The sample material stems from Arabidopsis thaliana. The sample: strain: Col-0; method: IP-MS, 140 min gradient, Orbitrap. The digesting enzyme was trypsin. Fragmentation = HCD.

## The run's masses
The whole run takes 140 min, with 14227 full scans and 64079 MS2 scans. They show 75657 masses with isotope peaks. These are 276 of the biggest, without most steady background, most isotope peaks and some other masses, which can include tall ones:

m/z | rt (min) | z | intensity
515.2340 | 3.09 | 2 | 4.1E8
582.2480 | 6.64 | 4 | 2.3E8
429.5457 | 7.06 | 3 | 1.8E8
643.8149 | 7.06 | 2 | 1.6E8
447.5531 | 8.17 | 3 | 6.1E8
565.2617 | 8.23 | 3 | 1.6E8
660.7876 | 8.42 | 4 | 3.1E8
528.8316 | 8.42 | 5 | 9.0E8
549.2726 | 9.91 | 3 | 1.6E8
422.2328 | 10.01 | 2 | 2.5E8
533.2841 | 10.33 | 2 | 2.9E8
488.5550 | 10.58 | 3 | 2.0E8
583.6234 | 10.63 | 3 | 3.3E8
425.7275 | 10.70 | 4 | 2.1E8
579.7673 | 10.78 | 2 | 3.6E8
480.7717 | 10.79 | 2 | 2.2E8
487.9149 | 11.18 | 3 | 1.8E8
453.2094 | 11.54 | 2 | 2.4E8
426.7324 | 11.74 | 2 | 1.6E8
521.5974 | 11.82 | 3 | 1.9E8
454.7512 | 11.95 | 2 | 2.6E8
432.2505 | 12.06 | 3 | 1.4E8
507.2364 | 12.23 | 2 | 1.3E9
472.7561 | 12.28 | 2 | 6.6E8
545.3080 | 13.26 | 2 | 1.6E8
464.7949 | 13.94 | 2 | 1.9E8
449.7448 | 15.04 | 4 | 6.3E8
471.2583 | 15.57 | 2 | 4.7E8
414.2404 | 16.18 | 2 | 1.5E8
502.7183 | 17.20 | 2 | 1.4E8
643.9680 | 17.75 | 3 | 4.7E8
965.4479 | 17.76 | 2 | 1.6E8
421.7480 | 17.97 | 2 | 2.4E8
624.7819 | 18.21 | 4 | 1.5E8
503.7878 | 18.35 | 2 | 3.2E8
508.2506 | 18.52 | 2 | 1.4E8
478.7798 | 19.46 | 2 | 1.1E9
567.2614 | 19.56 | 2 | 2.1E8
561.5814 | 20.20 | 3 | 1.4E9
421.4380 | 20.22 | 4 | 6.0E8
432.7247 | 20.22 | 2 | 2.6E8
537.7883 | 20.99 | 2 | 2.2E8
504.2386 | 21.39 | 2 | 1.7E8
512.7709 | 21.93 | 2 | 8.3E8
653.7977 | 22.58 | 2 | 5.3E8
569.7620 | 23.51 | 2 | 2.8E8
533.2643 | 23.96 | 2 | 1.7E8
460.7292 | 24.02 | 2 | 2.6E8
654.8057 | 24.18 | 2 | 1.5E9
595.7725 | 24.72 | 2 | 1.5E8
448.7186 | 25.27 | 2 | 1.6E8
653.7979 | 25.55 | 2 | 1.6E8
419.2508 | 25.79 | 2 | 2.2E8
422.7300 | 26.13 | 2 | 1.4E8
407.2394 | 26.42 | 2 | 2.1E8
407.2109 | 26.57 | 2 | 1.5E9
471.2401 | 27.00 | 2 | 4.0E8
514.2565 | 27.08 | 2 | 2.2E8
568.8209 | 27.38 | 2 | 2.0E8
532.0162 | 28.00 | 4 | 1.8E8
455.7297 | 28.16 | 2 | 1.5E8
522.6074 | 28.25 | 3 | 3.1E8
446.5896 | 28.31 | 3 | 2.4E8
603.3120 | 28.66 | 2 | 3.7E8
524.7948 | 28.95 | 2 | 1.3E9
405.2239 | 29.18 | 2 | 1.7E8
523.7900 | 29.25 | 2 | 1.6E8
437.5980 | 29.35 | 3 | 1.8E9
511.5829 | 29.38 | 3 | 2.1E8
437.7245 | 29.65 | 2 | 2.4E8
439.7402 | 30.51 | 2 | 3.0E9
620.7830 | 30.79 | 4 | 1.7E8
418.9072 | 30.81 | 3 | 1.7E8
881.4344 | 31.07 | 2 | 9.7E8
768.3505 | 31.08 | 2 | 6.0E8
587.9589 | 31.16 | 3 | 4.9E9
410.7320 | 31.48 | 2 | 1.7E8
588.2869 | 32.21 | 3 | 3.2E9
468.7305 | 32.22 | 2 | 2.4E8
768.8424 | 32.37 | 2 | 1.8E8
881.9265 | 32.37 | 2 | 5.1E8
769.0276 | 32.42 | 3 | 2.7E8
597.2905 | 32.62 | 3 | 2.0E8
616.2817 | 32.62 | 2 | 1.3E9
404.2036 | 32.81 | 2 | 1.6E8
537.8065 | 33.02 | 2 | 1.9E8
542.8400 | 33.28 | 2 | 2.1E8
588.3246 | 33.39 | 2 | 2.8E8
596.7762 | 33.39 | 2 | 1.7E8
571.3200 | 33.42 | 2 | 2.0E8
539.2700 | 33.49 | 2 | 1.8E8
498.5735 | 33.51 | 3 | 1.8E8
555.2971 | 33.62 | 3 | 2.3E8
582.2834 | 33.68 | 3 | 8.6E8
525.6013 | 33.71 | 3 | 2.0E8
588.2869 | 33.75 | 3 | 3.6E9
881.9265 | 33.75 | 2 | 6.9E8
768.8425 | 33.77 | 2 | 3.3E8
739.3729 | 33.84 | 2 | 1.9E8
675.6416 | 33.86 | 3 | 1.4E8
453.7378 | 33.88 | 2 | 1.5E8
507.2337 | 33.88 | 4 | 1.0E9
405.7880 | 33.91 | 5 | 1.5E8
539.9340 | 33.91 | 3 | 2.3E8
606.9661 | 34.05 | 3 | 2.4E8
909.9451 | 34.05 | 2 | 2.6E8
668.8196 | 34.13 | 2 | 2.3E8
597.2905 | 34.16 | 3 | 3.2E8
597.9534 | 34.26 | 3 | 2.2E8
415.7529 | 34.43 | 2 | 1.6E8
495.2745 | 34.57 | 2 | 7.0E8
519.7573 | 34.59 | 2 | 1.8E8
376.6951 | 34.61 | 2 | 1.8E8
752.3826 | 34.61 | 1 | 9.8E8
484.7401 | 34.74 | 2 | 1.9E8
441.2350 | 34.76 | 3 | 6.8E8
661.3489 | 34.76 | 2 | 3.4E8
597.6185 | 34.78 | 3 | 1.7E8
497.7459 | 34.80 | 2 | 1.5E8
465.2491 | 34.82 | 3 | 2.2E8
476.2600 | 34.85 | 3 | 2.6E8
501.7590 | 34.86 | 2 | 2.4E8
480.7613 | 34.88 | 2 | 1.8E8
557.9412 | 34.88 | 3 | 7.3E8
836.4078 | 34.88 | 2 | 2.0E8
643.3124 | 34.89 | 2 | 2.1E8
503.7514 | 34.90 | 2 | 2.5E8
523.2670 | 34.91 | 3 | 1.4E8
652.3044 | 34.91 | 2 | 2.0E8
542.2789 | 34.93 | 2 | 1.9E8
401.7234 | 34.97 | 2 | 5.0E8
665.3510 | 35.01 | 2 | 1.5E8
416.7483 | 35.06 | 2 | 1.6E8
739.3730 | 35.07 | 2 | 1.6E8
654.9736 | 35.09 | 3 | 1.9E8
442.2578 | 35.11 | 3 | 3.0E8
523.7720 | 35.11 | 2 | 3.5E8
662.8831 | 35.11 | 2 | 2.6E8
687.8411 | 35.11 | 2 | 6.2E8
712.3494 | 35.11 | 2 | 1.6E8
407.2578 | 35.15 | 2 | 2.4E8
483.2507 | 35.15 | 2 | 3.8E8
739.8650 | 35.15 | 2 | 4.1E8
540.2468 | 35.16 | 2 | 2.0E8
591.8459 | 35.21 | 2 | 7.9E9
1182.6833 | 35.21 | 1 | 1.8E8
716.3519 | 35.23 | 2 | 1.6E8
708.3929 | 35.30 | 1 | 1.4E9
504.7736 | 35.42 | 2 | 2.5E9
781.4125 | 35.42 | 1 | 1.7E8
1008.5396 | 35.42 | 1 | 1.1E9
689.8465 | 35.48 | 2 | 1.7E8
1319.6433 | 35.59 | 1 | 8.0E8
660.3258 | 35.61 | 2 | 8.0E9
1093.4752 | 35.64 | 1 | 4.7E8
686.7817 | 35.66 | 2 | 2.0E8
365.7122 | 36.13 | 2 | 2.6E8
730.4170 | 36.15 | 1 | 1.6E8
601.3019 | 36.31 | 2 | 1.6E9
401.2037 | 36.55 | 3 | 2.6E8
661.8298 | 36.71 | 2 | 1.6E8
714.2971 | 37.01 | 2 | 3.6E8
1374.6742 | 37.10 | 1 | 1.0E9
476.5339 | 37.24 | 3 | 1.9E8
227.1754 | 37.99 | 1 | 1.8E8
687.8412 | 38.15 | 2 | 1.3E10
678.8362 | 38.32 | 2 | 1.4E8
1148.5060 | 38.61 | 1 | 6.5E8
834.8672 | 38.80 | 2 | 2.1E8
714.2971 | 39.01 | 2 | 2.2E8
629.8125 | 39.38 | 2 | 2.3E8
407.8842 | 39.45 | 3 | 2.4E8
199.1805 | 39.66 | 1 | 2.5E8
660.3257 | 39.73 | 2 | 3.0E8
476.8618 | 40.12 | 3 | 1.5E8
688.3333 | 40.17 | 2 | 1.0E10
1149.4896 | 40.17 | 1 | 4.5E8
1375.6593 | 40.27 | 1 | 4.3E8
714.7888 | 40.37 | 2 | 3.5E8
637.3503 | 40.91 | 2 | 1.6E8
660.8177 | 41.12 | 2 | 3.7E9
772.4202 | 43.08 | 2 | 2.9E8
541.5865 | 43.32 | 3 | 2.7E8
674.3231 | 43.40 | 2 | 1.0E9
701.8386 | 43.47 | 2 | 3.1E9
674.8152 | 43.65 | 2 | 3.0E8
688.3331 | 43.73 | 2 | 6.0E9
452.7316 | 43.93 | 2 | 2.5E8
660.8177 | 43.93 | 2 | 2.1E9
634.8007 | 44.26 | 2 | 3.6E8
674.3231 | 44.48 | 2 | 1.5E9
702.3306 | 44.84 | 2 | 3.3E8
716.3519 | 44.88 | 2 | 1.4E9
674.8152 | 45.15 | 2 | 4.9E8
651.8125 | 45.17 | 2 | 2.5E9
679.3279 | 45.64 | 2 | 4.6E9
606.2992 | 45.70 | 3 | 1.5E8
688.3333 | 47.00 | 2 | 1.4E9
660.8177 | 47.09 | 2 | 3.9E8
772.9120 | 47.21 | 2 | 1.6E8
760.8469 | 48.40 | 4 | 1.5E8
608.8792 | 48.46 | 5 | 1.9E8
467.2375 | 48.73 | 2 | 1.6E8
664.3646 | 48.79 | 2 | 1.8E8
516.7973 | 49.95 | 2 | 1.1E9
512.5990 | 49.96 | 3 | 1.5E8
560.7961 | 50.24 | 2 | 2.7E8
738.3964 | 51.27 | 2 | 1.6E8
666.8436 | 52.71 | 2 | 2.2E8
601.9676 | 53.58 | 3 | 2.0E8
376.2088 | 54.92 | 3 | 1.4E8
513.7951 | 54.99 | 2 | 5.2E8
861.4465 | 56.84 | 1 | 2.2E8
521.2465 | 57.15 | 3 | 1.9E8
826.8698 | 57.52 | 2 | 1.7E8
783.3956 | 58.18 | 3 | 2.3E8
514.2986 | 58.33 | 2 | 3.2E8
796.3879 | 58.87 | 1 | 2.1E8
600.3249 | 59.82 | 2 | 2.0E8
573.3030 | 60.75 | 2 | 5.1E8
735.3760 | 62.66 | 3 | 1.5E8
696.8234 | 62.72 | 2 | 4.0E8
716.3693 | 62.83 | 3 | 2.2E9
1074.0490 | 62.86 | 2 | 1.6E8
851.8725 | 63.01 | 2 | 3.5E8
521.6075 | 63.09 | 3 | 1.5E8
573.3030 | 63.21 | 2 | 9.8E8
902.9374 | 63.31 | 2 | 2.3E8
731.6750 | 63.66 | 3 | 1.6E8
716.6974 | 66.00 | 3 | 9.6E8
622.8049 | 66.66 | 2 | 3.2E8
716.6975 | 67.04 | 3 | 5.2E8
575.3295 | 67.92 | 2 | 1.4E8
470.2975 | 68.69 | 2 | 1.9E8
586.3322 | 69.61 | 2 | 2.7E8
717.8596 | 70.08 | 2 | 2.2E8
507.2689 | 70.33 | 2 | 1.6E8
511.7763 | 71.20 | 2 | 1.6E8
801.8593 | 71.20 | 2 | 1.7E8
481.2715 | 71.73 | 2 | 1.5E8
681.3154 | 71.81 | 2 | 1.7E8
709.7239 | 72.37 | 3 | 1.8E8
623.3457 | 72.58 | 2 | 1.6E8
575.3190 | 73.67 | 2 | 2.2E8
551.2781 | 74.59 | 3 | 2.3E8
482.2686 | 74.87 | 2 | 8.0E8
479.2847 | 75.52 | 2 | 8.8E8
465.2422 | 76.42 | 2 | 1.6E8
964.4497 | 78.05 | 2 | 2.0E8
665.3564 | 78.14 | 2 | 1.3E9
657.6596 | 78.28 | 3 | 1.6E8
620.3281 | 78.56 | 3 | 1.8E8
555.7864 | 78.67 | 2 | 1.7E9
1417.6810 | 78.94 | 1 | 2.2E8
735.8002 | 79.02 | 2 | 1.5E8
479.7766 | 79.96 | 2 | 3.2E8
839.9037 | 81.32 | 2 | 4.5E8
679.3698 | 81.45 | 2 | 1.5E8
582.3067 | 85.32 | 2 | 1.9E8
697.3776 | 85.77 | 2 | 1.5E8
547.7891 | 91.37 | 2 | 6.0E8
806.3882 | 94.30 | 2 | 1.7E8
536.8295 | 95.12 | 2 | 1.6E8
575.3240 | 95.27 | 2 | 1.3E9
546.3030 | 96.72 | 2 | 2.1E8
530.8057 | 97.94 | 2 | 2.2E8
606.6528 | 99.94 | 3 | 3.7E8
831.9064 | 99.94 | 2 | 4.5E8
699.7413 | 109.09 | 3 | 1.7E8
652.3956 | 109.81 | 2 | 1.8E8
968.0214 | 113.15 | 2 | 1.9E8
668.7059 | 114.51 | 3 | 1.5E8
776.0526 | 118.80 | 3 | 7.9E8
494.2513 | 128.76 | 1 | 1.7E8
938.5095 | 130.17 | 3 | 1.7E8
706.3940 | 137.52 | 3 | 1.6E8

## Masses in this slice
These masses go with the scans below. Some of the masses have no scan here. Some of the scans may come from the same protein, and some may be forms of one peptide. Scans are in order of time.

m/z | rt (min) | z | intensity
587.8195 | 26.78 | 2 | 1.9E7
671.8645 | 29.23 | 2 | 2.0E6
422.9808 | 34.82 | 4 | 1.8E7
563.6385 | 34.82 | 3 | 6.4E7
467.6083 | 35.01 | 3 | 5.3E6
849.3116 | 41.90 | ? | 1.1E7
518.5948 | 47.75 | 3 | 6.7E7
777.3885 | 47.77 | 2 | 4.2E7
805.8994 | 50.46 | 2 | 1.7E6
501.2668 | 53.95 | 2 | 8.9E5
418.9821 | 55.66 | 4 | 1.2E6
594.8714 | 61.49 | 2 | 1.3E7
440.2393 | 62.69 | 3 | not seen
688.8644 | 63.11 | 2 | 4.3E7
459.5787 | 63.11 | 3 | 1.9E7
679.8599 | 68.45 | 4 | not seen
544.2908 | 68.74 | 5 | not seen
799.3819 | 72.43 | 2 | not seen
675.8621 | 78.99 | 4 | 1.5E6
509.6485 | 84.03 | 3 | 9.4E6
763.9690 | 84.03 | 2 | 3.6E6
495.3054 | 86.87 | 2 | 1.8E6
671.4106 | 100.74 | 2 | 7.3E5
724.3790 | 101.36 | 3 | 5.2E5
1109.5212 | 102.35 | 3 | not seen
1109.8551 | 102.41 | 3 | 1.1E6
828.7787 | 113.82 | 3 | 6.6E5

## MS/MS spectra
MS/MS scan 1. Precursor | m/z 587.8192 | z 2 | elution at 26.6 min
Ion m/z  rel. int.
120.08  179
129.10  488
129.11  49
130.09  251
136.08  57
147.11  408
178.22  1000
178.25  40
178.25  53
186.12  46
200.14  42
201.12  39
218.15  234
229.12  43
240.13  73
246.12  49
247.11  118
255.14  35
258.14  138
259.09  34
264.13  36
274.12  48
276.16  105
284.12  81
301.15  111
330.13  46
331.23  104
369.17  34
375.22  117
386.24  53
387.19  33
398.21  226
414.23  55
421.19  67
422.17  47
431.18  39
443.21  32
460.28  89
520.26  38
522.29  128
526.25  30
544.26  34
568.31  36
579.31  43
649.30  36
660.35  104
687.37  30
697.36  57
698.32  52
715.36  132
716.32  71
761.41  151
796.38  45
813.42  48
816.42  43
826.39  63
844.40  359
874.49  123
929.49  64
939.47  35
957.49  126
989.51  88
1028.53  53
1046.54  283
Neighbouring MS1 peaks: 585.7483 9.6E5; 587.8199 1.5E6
Peaks accounted for:
147.11  y1
218.15  y2
331.23  y3
460.28  y4
660.35  y6
761.41  y7
874.49  y8
989.51  y9
1046.54  y10
186.12  b2
301.15  b3
414.23  b4
258.14  b5²⁺
715.36  b7
844.40  b8
957.49  b9
1028.53  b10
129.10  y1-H2O
130.09  y1-NH3
200.14  y2-H2O
201.12  y2-NH3
284.12  b3-NH3
568.31  b6-H2O
697.36  b7-H2O
826.39  b8-H2O
939.47  b9-H2O
386.24  a4
687.37  a7
929.49  a9
579.31  precursor-NH3²⁺
229.12  int(DL)
259.09  int(EE)
330.13  int(AEE)
387.19  int(GDLT)
443.21  int(AEEL)
Proposed peptide: KGDLTAEELAK
Certainty: 99%
Next best: nothing close

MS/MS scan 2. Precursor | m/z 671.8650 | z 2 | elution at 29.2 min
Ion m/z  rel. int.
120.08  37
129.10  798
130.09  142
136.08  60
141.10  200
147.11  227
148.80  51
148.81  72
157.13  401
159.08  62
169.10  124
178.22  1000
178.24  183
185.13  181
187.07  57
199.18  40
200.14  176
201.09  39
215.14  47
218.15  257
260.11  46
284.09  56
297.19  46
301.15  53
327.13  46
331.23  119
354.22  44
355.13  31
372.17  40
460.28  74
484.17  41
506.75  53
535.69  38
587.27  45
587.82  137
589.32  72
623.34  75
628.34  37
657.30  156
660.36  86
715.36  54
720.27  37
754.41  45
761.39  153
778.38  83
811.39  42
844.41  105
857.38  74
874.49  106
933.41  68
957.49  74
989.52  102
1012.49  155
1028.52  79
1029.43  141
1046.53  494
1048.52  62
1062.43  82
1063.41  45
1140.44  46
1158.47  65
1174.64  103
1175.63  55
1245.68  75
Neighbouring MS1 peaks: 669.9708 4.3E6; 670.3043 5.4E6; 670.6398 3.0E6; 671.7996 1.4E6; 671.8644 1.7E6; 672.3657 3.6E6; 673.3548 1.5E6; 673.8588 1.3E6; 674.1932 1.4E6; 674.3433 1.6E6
Against scan 1, the neutral mass is about 168.09 Da heavier. The peaks in common include that scan's y1, y2, y3, y4, y6, y8, y9 and y10. Moved by the same mass: scan 1's b2 to 354.22 (b4 here), b8 to 1012.49 (b10 here).
Peaks accounted for:
147.11  y1
218.15  y2
331.23  y3
460.28  y4
589.32  y5
660.36  y6
874.49  y8
989.52  y9
1046.53  y10
1174.64  y11
587.82  y11²⁺
1245.68  y12
623.34  y12²⁺
169.10  b2
297.19  b3
354.22  b4
754.41  b8
1012.49  b10
506.75  b10²⁺
129.10  y1-H2O
130.09  y1-NH3
200.14  y2-H2O
1028.52  y10-H2O
141.10  a2
301.15  int(KGD)
372.17  int(EEL)
Proposed peptide: PAKGDLTAEELAK
Certainty: 99%
Next best: nothing close

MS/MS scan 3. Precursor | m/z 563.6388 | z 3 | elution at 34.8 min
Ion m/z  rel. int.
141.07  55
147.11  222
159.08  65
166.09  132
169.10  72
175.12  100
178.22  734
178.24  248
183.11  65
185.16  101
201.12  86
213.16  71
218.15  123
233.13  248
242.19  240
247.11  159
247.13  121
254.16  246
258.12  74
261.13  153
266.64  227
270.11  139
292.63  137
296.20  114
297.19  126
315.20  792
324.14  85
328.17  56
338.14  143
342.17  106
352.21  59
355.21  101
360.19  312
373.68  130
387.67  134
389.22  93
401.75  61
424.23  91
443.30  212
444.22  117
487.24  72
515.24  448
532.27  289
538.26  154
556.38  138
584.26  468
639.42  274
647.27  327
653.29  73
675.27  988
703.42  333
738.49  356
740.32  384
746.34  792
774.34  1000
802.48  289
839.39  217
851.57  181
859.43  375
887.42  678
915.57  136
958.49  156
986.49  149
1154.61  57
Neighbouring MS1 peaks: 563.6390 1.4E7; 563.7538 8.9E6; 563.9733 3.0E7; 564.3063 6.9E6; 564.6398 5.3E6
Peaks accounted for:
147.11  y1
218.15  y2
315.20  y3
443.30  y4
556.38  y5
703.42  y6
352.21  y6²⁺
802.48  y7
401.75  y7²⁺
915.57  y8
254.16  b2
355.21  b3
515.24  b4
258.12  b4²⁺
675.27  b5
338.14  b5²⁺
774.34  b6
387.67  b6²⁺
887.42  b7
444.22  b7²⁺
986.49  b8
201.12  y2-NH3
297.19  y3-H2O
639.42  y6-CH4SO
738.49  y7-CH4SO
851.57  y8-CH4SO
487.24  a4
647.27  a5
746.34  a6
859.43  a7
958.49  a8
169.10  int(PA)
185.16  int(VL-CO)
213.16  int(VL)
233.13  int(M(ox)L-CO)
242.19  int(LK)
247.11  int(VM(ox))
261.13  int(M(ox)L)
360.19  int(LVM(ox))
389.22  int(M(ox)LK)
Proposed peptide: RPTC(cam)C(cam)VLVM(ox)LKPAK
Certainty: 99%
Next best: nothing close

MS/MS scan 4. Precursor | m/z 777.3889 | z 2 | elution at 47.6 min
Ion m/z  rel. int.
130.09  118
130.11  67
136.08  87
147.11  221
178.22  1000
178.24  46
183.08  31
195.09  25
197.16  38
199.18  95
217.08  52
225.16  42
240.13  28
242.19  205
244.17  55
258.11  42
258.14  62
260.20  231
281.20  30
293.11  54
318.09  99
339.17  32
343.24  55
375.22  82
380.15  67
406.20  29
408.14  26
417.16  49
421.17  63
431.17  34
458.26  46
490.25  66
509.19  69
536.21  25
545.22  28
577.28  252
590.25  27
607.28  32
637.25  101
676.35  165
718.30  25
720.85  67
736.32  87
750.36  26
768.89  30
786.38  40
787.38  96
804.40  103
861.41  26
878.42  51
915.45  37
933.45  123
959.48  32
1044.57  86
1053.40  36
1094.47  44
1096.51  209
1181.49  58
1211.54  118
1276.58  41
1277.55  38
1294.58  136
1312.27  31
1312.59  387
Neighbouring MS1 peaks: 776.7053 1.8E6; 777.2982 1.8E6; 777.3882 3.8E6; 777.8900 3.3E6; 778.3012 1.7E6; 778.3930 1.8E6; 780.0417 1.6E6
Peaks accounted for:
147.11  y1
260.20  y2
375.22  y3
490.25  y4
577.28  y5
676.35  y6
804.40  y7
933.45  y8
1096.51  y9
1211.54  y10
1312.59  y11
720.85  y12²⁺
242.19  b2
343.24  b3
458.26  b4
750.36  b6
878.42  b7
1294.58  b11
130.09  y1-NH3
787.38  y7-NH3
915.45  y8-H2O
225.16  b2-NH3
861.41  b7-NH3
959.48  b8-H2O
1276.58  b11-H2O
1277.55  b11-NH3
217.08  int(TD)
258.11  int(EQ)
293.11  int(YE)
318.09  int(SDD)
380.15  int(TDY)
408.14  int(DYE)
417.16  int(VSDD)
421.17  int(YEQ)
509.19  int(TDYE)
136.08  Imm-Y
Proposed peptide: LKTDYEQVSDDIK
Certainty: 99%
Next best: nothing close

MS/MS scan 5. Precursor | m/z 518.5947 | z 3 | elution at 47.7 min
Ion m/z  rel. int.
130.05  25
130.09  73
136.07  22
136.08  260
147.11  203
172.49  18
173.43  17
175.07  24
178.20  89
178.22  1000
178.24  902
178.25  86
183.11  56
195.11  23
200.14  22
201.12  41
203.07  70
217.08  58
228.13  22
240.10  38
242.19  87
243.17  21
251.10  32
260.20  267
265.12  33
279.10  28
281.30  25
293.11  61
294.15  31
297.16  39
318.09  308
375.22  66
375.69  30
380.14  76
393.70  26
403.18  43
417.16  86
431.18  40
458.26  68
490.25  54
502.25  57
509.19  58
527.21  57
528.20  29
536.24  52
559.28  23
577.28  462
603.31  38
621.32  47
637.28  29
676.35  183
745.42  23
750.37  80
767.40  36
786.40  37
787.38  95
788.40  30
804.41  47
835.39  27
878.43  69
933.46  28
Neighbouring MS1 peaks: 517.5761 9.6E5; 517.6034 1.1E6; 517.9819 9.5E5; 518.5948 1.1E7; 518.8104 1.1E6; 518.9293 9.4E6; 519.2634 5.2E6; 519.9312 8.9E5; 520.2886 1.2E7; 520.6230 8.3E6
The same neutral mass as scan 4, in a different charge state and at about the same time. Recurring here: that scan's b7, y1, y2, y3, y4, y5, y6 and y7.
Peaks accounted for:
147.11  y1
260.20  y2
375.22  y3
490.25  y4
577.28  y5
676.35  y6
804.41  y7
242.19  b2
458.26  b4
621.32  b5
750.37  b6
375.69  b6²⁺
878.43  b7
130.09  y1-NH3
243.17  y2-NH3
559.28  y5-H2O
786.40  y7-H2O
787.38  y7-NH3
393.70  y7-H2O²⁺
603.31  b5-H2O
318.09  int(SDD)
380.14  int(TDY)
417.16  int(VSDD)
431.18  int(SDDI)
509.19  int(TDYE)
136.08  Imm-Y
Proposed peptide: LKTDYEQVSDDIK
Certainty: 99%
Next best: nothing close

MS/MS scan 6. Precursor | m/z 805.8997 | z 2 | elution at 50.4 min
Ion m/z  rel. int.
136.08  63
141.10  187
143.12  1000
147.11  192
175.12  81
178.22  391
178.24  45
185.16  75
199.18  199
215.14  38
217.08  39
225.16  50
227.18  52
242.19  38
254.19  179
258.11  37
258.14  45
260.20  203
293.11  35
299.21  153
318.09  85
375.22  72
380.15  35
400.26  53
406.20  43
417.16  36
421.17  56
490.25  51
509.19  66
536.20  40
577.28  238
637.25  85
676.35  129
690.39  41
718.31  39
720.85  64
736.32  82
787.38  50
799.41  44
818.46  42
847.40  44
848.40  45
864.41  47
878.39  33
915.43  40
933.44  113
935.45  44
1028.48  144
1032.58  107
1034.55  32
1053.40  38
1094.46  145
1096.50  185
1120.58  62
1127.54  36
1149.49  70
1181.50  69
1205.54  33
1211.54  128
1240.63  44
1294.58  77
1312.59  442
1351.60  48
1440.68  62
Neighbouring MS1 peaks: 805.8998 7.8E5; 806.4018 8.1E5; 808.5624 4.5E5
Compared with scan 4, this peptide measures about 57.02 Da heavier. Recurring here: that scan's y3, y4, y5, y6, y8, y10, y11 and y12²⁺. Shifted by that mass: scan 4's b2 to 299.21, b3 to 400.26, b7 to 935.45, b11 to 1351.60.
Peaks accounted for:
147.11  y1
260.20  y2
375.22  y3
490.25  y4
577.28  y5
676.35  y6
933.44  y8
1211.54  y10
1312.59  y11
1440.68  y12
720.85  y12²⁺
299.21  b2
400.26  b3
935.45  b7
1351.60  b11
242.19  y2-H2O
787.38  y7-NH3
915.43  y8-H2O
1294.58  y11-H2O
143.12  a1
217.08  int(TD)
258.11  int(EQ)
293.11  int(YE)
318.09  int(SDD)
380.15  int(TDY)
417.16  int(VSDD)
421.17  int(YEQ)
509.19  int(TDYE)
136.08  Imm-Y
Proposed peptide: (cam)-LKTDYEQVSDDIK
Certainty: 80%
Next best: nothing close

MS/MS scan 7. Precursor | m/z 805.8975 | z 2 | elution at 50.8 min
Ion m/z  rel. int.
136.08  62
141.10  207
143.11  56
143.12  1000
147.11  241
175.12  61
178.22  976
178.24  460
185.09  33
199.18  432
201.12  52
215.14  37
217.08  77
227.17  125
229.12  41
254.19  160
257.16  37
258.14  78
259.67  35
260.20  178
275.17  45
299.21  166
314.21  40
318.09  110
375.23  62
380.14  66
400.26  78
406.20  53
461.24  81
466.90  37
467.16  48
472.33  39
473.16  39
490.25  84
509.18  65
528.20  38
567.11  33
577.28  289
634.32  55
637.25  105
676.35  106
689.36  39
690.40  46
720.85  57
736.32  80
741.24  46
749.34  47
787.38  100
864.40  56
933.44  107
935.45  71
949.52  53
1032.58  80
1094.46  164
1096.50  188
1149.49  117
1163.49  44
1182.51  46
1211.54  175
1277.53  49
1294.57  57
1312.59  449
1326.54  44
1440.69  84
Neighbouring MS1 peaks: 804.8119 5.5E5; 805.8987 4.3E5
Relative to scan 4, this peptide measures about 57.02 Da heavier. Recurring here: scan 4's y4, y5, y6, y8, y9, y10, y11 and y12²⁺. Shifted by that mass: that scan's b2 to 299.21, b3 to 400.26, b7 to 935.45.
Peaks accounted for:
147.11  y1
260.20  y2
375.23  y3
490.25  y4
577.28  y5
676.35  y6
933.44  y8
1096.50  y9
1211.54  y10
1312.59  y11
1440.69  y12
720.85  y12²⁺
299.21  b2
400.26  b3
935.45  b7
787.38  y7-NH3
1294.57  y11-H2O
143.12  a1
201.12  int(DI-CO)
217.08  int(TD)
229.12  int(DI)
318.09  int(SDD)
380.14  int(TDY)
509.18  int(TDYE)
136.08  Imm-Y
Proposed peptide: (cam)-LKTDYEQVSDDIK
Certainty: 80%
Next best: nothing close

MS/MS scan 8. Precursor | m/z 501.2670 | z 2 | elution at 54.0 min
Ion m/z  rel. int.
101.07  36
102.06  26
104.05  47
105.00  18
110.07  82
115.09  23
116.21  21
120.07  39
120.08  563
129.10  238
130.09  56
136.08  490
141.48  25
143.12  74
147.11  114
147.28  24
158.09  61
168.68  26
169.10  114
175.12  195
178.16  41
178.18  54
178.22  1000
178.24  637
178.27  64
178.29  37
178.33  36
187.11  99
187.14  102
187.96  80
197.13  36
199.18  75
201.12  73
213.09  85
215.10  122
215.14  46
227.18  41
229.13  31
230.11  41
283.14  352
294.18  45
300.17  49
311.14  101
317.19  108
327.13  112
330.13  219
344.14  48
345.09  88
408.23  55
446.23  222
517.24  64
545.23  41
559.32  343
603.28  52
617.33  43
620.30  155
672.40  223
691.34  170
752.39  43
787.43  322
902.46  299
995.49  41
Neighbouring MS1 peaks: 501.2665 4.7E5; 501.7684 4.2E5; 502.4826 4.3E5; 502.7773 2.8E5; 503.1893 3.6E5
Peaks accounted for:
175.12  y1
317.19  y3
446.23  y4
559.32  y5
672.40  y6
787.43  y7
902.46  y8
215.10  b2
330.13  b3
158.09  y1-NH3
300.17  y3-NH3
187.11  a2
344.14  int(DDL)
102.06  Imm-E
Proposed peptide: VDDLLEAAR
Certainty: 99%
Next best: nothing close

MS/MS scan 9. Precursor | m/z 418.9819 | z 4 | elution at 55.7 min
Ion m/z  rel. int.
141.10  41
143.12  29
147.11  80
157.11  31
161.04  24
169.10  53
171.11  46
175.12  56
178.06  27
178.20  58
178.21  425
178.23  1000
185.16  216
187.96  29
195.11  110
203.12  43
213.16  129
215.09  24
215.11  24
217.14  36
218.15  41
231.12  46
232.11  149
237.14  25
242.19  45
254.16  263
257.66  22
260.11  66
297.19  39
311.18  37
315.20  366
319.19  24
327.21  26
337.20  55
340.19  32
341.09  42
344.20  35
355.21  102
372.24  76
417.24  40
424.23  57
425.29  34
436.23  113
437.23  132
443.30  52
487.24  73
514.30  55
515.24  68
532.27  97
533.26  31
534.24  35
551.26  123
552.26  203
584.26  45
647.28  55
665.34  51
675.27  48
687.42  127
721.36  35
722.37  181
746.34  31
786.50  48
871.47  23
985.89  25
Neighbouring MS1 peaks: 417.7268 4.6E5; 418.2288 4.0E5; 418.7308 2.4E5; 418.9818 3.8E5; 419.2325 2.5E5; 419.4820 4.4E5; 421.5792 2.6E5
Relative to scan 3, this peptide measures about 16.00 Da lighter. Recurring here: that scan's b2, b3, b4, b5, y1, y2, y3 and y4. Moved by the same mass: that scan's y6 to 687.42, y7 to 786.50.
Peaks accounted for:
147.11  y1
218.15  y2
315.20  y3
443.30  y4
687.42  y6
786.50  y7
254.16  b2
355.21  b3
515.24  b4
675.27  b5
297.19  y3-H2O
425.29  y4-H2O
237.14  b2-NH3
337.20  b3-H2O
327.21  a3
487.24  a4
647.28  a5
344.20  int(LVM)
Proposed peptide: RPTC(cam)C(cam)VLVMLKPAK
Certainty: 99%
Next best: nothing close

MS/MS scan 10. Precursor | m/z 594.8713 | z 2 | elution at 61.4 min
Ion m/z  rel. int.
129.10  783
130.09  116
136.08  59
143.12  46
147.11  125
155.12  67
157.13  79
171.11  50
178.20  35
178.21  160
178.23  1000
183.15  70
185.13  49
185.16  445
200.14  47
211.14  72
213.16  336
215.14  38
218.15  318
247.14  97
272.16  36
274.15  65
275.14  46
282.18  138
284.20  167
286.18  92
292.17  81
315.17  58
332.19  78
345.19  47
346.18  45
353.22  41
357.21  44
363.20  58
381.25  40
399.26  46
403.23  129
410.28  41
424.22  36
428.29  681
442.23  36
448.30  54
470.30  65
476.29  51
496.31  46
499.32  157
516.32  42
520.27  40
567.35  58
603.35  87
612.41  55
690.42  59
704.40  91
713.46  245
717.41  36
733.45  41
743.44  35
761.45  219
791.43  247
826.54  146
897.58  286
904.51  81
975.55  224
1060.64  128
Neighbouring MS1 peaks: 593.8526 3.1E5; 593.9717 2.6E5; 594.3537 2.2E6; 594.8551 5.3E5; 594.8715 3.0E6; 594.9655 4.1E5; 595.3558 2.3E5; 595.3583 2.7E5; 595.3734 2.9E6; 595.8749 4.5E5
Peaks accounted for:
147.11  y1
218.15  y2
428.29  y4
499.32  y5
612.41  y6
713.46  y7
826.54  y8
897.58  y9
1060.64  y10
292.17  b2
363.20  b3
476.29  b4
690.42  b6
761.45  b7
129.10  y1-H2O
130.09  y1-NH3
200.14  y2-H2O
410.28  y4-H2O
274.15  b2-H2O
275.14  b2-NH3
345.19  b3-H2O
346.18  b3-NH3
743.44  b7-H2O
282.18  int(LAP)
286.18  int(AIT)
353.22  int(APIA)
399.26  int(AITL)
136.08  Imm-Y
Proposed peptide: KYAITLAPIAK
Certainty: 99%
Next best: nothing close

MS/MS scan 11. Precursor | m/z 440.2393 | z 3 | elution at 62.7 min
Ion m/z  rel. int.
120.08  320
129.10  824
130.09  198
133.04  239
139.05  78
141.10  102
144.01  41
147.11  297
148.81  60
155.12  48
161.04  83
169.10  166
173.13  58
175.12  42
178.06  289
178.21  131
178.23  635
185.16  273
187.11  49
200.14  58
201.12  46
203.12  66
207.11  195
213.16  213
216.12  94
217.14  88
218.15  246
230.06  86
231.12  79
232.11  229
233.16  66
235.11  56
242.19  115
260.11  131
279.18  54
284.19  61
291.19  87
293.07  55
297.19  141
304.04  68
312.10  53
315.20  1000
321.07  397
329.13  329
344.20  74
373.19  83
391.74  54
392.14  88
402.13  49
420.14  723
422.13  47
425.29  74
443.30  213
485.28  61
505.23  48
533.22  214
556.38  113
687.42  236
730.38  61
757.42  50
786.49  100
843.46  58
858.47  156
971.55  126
Compared with scan 9, the neutral mass is about 354.20 Da lighter. The peaks in common include scan 9's y1, y2, y3, y4, y6 and y7. Shifted by that mass: scan 9's b5 to 321.07 (b2 here).
Peaks accounted for:
147.11  y1
218.15  y2
315.20  y3
443.30  y4
556.38  y5
687.42  y6
786.49  y7
321.07  b2
420.14  b3
533.22  b4
129.10  y1-H2O
130.09  y1-NH3
200.14  y2-H2O
201.12  y2-NH3
297.19  y3-H2O
425.29  y4-H2O
402.13  b3-H2O
133.04  a1
293.07  a2
392.14  a3
505.23  a4
344.20  int(LVM)
373.19  int(C(cam)VL)
Proposed peptide: C(cam)C(cam)VLVMLKPAK
Certainty: 99%
Next best: nothing close

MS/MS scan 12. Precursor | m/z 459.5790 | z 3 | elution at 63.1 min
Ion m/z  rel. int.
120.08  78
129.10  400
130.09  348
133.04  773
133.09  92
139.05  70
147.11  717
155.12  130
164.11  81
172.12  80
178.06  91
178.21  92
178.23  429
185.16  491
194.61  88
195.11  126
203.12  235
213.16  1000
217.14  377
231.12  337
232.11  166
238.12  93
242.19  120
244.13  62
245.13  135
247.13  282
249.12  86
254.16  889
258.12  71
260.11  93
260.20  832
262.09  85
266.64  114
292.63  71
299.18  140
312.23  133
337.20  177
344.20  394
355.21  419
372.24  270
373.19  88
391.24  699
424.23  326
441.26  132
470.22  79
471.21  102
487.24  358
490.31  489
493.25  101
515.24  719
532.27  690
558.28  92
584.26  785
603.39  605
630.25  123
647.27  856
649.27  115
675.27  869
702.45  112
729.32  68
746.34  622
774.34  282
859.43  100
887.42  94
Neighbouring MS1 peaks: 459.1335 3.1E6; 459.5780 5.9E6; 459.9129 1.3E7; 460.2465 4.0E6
Relative to scan 9, the neutral mass is about 296.18 Da lighter. Shared peaks include that scan's b2, b3, b4, b5 and y1. Moved by the same mass: scan 9's y6 to 391.24 (y3 here), y7 to 490.31 (y4 here).
Peaks accounted for:
147.11  y1
260.20  y2
391.24  y3
490.31  y4
603.39  y5
702.45  y6
254.16  b2
355.21  b3
515.24  b4
258.12  b4²⁺
675.27  b5
774.34  b6
887.42  b7
129.10  y1-H2O
130.09  y1-NH3
242.19  y2-H2O
337.20  b3-H2O
249.12  b4-H2O²⁺
487.24  a4
647.27  a5
746.34  a6
859.43  a7
312.23  int(VLV)
344.20  int(LVM)
373.19  int(C(cam)VL)
133.04  Imm-C(cam)
Proposed peptide: RPTC(cam)C(cam)VLVMLK
Certainty: 99%
Next best: nothing close

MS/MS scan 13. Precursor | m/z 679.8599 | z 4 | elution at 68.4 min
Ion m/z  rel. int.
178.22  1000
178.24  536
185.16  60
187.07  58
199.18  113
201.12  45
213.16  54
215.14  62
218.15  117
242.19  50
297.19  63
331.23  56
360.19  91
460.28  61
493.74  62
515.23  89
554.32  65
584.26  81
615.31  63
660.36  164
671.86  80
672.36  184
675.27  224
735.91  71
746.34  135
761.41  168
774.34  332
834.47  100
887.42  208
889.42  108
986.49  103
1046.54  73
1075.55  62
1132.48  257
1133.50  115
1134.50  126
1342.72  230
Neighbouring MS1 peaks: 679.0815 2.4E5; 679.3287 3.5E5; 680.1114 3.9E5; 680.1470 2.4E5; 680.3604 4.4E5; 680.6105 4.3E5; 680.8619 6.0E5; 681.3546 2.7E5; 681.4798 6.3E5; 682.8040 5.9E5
Against scan 3, the neutral mass is about 1027.52 Da heavier. Shared peaks include scan 3's b4, b5, b6, b7, b8 and y2. Moved by the same mass: scan 3's y3 to 1342.72 (y13 here).
Peaks accounted for:
218.15  y2
331.23  y3
460.28  y4
660.36  y6
761.41  y7
1046.54  y10
1342.72  y13
671.86  y13²⁺
735.91  y14²⁺
515.23  b4
675.27  b5
774.34  b6
887.42  b7
986.49  b8
493.74  b8²⁺
201.12  y2-NH3
746.34  a6
297.19  int(KPA)
360.19  int(LVM(ox))
Proposed peptide: RPTC(cam)C(cam)VLVM(ox)LKPAKGDLTAEELAK
Certainty: 99%
Next best: nothing close

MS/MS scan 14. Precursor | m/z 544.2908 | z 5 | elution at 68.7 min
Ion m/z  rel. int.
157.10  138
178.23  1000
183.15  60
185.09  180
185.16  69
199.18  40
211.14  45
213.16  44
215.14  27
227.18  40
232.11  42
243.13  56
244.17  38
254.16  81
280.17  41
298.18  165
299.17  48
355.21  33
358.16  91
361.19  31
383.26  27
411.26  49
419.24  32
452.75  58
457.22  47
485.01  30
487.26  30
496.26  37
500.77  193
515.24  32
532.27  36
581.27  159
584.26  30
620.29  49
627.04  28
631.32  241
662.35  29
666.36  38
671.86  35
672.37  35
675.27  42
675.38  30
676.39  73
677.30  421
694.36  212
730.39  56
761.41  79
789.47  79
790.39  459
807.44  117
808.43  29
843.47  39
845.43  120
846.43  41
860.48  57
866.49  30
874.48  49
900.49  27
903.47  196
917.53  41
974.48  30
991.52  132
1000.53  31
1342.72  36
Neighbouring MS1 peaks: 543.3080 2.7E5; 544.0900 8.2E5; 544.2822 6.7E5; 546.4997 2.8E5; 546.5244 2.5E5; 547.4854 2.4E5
Peaks accounted for:
761.41  y7
874.48  y8
1342.72  y13
671.86  y13²⁺
254.16  b2
355.21  b3
515.24  b4
675.27  b5
Proposed peptide: RPTC(cam)C(cam)VLVM(ox)LKPAKGDLTAEELAK selected as M+1
Certainty: 45%
Next best: nothing close

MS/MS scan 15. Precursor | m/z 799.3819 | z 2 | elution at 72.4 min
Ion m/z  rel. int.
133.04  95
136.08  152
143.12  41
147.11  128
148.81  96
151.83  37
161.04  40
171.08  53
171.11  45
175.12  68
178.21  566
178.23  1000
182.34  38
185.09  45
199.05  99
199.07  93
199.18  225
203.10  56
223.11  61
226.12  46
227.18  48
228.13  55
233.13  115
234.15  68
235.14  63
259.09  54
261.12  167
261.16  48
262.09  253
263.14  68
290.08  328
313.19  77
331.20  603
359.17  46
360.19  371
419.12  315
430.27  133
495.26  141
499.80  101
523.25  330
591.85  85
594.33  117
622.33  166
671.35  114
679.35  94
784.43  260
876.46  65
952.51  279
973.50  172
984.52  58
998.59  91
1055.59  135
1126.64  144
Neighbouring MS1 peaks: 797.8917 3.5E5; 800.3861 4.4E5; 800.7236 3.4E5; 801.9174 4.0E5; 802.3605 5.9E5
Peaks accounted for:
147.11  y1
234.15  y2
331.20  y3
430.27  y4
952.51  y8
290.08  b2
419.12  b3
313.19  y3-H2O
133.04  a1
262.09  a2
228.13  int(AGV)
360.19  int(VPY)
523.25  int(PYVY)
622.33  int(PYVYV)
136.08  Imm-Y
Proposed peptide: C(cam)EEAGVPYVYVPSK
Certainty: 99%
Next best: nothing close

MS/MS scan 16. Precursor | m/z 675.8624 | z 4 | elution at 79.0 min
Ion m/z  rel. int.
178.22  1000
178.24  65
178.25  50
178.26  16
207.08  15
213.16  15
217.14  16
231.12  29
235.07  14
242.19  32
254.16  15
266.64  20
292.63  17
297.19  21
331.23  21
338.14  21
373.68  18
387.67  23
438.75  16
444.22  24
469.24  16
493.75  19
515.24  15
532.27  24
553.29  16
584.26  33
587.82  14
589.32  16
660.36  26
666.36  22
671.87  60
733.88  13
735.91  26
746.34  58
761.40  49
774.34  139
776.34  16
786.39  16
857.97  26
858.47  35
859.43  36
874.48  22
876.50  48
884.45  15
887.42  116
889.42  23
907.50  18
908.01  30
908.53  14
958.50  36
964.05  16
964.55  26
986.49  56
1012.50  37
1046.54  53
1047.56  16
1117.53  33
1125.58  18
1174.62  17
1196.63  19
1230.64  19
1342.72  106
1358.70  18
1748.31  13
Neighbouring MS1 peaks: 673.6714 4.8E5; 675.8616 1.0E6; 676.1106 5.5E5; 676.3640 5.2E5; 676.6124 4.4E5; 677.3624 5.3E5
Relative to scan 13, this peptide measures about 15.99 Da lighter. The peaks in common include that scan's b8²⁺, y3, y6, y7, y10, y13, y13²⁺ and y14²⁺.
Peaks accounted for:
331.23  y3
589.32  y5
660.36  y6
761.40  y7
874.48  y8
1046.54  y10
1174.62  y11
587.82  y11²⁺
1342.72  y13
671.87  y13²⁺
735.91  y14²⁺
857.97  y16²⁺
907.50  y17²⁺
964.05  y18²⁺
254.16  b2
515.24  b4
338.14  b5²⁺
774.34  b6
387.67  b6²⁺
887.42  b7
444.22  b7²⁺
986.49  b8
493.75  b8²⁺
1117.53  b9
1230.64  b10
1358.70  b11
1047.56  b19-H2O²⁺
746.34  a6
859.43  a7
958.50  a8
297.19  int(KPA)
469.24  int(PAKGD)
858.47  y16²⁺+i
Proposed peptide: RPTC(cam)C(cam)VLVMLKPAKGDLTAEELAK
Certainty: 99%
Next best: nothing close

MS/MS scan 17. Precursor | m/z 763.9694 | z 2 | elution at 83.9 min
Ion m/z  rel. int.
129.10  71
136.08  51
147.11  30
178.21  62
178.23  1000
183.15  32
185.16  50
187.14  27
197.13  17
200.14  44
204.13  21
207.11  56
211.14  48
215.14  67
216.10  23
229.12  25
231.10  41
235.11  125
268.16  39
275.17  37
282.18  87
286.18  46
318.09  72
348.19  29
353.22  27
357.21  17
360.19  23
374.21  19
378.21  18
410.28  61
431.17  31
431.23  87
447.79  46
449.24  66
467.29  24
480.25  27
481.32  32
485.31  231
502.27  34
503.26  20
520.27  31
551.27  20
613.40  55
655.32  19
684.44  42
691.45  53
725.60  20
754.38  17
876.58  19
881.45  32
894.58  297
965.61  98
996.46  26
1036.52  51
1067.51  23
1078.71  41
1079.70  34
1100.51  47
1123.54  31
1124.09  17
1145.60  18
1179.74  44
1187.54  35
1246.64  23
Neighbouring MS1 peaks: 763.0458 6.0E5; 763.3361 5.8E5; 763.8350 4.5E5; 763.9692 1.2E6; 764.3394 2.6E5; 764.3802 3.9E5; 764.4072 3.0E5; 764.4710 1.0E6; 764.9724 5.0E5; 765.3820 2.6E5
Peaks accounted for:
147.11  y1
204.13  y2
275.17  y3
485.31  y5
613.40  y6
684.44  y7
894.58  y9
447.79  y9²⁺
965.61  y10
1078.71  y11
1179.74  y12
235.11  b2
348.19  b3
449.24  b4
129.10  y1-H2O
431.23  b4-H2O
207.11  a2
268.16  int(AIT-H2O)
282.18  int(LAP)
286.18  int(AIT)
353.22  int(APIA)
410.28  int(PIAK)
136.08  Imm-Y
Proposed peptide: YAITLAPIAKPLAGK
Certainty: 99%
Next best: nothing close

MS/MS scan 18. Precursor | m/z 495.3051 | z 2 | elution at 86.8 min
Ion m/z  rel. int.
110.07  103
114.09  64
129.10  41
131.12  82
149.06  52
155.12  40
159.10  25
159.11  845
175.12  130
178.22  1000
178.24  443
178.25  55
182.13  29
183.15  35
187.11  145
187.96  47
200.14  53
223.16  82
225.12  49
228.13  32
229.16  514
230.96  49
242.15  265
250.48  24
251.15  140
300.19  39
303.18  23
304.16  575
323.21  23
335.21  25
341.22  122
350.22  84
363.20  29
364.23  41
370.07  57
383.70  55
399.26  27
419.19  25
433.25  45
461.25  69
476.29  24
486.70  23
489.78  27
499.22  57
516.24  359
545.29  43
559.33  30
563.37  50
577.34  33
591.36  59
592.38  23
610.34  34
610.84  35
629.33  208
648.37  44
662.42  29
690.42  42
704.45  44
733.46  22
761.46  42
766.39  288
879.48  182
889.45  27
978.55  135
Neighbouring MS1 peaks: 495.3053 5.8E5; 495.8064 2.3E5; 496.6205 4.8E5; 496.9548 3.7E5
Against scan 10, the neutral mass is about 199.13 Da lighter. Recurring here: scan 10's b3, b4, b6 and b7. Shifted by that mass: that scan's y4 to 229.16 (y2 here), y5 to 300.19 (y3 here).
Peaks accounted for:
229.16  y2
300.19  y3
363.20  b3
476.29  b4
577.34  b5
690.42  b6
761.46  b7
114.09  y1-H2O
559.33  b5-H2O
335.21  a3
662.42  a6
733.46  a7
Proposed peptide: KYAITLAPI
Certainty: 65%
Next best: nothing close

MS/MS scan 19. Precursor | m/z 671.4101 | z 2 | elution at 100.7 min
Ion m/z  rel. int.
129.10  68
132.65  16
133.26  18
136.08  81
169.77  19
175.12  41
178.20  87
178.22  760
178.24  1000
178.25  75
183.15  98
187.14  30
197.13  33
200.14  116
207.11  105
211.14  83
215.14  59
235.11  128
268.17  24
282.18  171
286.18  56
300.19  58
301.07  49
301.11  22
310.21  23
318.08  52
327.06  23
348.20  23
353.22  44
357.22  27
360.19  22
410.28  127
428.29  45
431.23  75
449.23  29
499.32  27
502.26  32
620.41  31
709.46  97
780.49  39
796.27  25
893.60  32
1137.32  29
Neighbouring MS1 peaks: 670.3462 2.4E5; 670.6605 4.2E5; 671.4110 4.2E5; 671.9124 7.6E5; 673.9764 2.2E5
Against scan 17, the neutral mass is about 185.12 Da lighter. Shared peaks include that scan's b2, b3 and b4. Shifted by that mass: scan 17's y5 to 300.19 (y3 here), y6 to 428.29 (y4 here), y7 to 499.32 (y5 here), y9 to 709.46 (y7 here), y10 to 780.49 (y8 here).
Peaks accounted for:
300.19  y3
428.29  y4
499.32  y5
709.46  y7
780.49  y8
235.11  b2
348.20  b3
449.23  b4
282.18  y3-H2O
410.28  y4-H2O
431.23  b4-H2O
207.11  a2
136.08  Imm-Y
Proposed peptide: YAITLAPIAKPLA
Certainty: 99%
Next best: nothing close

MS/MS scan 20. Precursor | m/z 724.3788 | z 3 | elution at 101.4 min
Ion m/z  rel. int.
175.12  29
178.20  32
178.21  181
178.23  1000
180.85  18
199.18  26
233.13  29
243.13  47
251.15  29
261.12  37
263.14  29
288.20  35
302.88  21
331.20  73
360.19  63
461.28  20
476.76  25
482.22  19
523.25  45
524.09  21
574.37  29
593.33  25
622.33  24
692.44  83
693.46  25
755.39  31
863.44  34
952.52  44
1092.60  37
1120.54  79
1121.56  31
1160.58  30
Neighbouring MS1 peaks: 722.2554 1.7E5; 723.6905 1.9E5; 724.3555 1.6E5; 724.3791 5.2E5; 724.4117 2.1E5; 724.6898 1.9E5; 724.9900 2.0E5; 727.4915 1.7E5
Compared with scan 15, this peptide measures about 573.37 Da heavier. Recurring here: that scan's y3 and y8. Moved by the same mass: scan 15's b2 to 863.44 (b7 here).
Peaks accounted for:
331.20  y3
593.33  y5
952.52  y8
476.76  y8²⁺
251.15  b2
461.28  b4
574.37  b5
863.44  b7
1120.54  b10
523.25  b9-H2O²⁺
Proposed peptide: HLPILC(cam)EEAGVPYVYVPSK
Certainty: 90%
Next best: nothing close

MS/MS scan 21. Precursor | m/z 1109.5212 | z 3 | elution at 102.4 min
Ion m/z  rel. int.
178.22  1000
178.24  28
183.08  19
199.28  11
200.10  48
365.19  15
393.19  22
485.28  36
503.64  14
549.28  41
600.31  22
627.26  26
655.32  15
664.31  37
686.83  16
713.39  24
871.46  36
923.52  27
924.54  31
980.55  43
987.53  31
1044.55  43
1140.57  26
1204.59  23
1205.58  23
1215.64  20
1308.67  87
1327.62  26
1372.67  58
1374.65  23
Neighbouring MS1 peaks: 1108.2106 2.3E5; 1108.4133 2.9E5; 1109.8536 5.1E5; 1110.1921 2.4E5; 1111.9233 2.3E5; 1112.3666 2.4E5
Peaks accounted for:
393.19  y3
549.28  y5
664.31  y6
987.53  y9
1044.55  y10
1204.59  y11
1372.67  y13
686.83  y13²⁺
200.10  b2
1327.62  b12
485.28  y5-CH4SO
600.31  y6-CH4SO
713.39  y7-CH4SO
980.55  y10-CH4SO
1308.67  y13-CH4SO
183.08  b2-NH3
655.32  b12-H2O²⁺
365.19  int(IHN)
627.26  int(PGVEED)
1205.58  y11+i
Proposed peptide: AQSDYADIVIHNPGVEEDPAC(cam)GPLIDGVAM(ox)R selected as M+1
Certainty: 90%
Next best: nothing close

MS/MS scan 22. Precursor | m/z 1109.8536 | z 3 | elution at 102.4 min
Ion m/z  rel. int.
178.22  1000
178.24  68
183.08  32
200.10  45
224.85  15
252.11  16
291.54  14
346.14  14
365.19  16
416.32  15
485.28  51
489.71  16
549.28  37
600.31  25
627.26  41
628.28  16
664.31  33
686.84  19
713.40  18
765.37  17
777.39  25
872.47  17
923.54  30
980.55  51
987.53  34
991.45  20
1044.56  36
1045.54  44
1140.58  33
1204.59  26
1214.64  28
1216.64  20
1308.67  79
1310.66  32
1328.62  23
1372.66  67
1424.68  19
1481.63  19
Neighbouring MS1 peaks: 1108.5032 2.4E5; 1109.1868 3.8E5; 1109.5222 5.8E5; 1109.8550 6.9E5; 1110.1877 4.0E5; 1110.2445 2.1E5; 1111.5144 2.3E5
Peaks accounted for:
549.28  y5
664.31  y6
777.39  y7
987.53  y9
1044.56  y10
1204.59  y11
1372.66  y13
686.84  y13²⁺
200.10  b2
1424.68  b13
485.28  y5-CH4SO
600.31  y6-CH4SO
713.40  y7-CH4SO
872.47  y8-H2O
980.55  y10-CH4SO
1140.58  y11-CH4SO
1308.67  y13-CH4SO
991.45  y19-NH3²⁺
183.08  b2-NH3
Proposed peptide: AQSDYADIVIHNPGVEEDPAC(cam)GPLIDGVAM(ox)R selected as M+2
Certainty: 75%
Next best: AQSDYADIVIHN(deam)PGVEEDPAC(cam)GPLIDGVAM(ox)R selected as M+1 (confidence 10%)

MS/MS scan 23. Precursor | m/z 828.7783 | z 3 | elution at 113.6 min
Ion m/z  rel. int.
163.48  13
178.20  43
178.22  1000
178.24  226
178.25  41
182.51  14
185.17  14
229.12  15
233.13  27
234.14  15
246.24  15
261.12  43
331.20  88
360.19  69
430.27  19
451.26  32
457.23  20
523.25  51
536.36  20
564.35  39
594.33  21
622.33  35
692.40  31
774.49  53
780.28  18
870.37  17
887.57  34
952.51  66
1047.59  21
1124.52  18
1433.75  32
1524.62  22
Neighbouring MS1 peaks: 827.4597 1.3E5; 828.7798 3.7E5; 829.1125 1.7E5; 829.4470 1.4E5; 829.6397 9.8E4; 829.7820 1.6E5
Against scan 20, this peptide measures about 313.20 Da heavier. The peaks in common include scan 20's y3 and y8. Shifted by that mass: that scan's b2 to 564.35 (b5 here), b4 to 774.49 (b7 here), b5 to 887.57 (b8 here), b10 to 1433.75 (b13 here).
Peaks accounted for:
234.14  y2
331.20  y3
430.27  y4
692.40  y6
952.51  y8
451.26  b4
564.35  b5
774.49  b7
887.57  b8
1047.59  b9
1433.75  b13
185.17  a2
360.19  int(VPY)
523.25  int(PYVY)
622.33  int(PYVYV)
Proposed peptide: VITHLPILC(cam)EEAGVPYVYVPSK
Certainty: 99%
Next best: nothing close

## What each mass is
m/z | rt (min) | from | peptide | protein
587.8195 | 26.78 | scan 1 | KGDLTAEELAK | At5g08180
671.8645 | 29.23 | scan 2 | PAKGDLTAEELAK | At5g08180
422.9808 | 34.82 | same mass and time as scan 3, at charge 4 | RPTC(cam)C(cam)VLVM(ox)LKPAK | At5g08180
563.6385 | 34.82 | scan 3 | RPTC(cam)C(cam)VLVM(ox)LKPAK | At5g08180
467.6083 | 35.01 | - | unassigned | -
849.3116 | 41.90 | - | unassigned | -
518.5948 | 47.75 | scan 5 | LKTDYEQVSDDIK | At5g08180
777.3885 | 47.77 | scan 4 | LKTDYEQVSDDIK | At5g08180
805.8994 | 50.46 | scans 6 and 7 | (cam)-LKTDYEQVSDDIK (uncertain) | At5g08180, if the peptide is right
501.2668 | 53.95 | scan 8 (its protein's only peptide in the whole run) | VDDLLEAAR | Uncharacterized protein At5g12320 (Q94CL0) (rests on one peptide)
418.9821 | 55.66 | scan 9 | RPTC(cam)C(cam)VLVMLKPAK | At5g08180
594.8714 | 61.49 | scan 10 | KYAITLAPIAK | At5g08180
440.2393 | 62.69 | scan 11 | C(cam)C(cam)VLVMLKPAK | At5g08180
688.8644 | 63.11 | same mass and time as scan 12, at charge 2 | RPTC(cam)C(cam)VLVMLK | At5g08180
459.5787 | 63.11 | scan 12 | RPTC(cam)C(cam)VLVMLK | At5g08180
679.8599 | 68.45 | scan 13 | RPTC(cam)C(cam)VLVM(ox)LKPAKGDLTAEELAK | At5g08180
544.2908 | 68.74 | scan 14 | RPTC(cam)C(cam)VLVM(ox)LKPAKGDLTAEELAK selected as M+1 (only a guess) | At5g08180, if the peptide is right
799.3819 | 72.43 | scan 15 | C(cam)EEAGVPYVYVPSK | At5g08180
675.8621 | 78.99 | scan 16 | RPTC(cam)C(cam)VLVMLKPAKGDLTAEELAK | At5g08180
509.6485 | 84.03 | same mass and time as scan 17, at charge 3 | YAITLAPIAKPLAGK | At5g08180
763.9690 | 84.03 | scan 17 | YAITLAPIAKPLAGK | At5g08180
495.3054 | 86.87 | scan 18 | KYAITLAPI (uncertain) | At5g08180, if the peptide is right
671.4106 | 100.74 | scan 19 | YAITLAPIAKPLA | At5g08180
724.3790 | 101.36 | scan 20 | HLPILC(cam)EEAGVPYVYVPSK | At5g08180
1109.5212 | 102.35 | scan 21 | AQSDYADIVIHNPGVEEDPAC(cam)GPLIDGVAM(ox)R selected as M+1 | BDX
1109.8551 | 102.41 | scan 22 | AQSDYADIVIHNPGVEEDPAC(cam)GPLIDGVAM(ox)R selected as M+2 (uncertain) | BDX
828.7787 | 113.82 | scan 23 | VITHLPILC(cam)EEAGVPYVYVPSK | At5g08180

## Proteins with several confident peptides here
- Scans 1, 2, 3, 4, 5, 9, 10, 11, 12, 13, 15, 16, 17, 19, 20 and 23: 13 peptides of H/ACA ribonucleoprotein complex subunit 2-like protein (At5g08180, Q9LEY9). These scans cover residues 17-32, 81-102 and 113-149 of its 156 residues. Scans 6, 7, 14 and 18 may belong here too.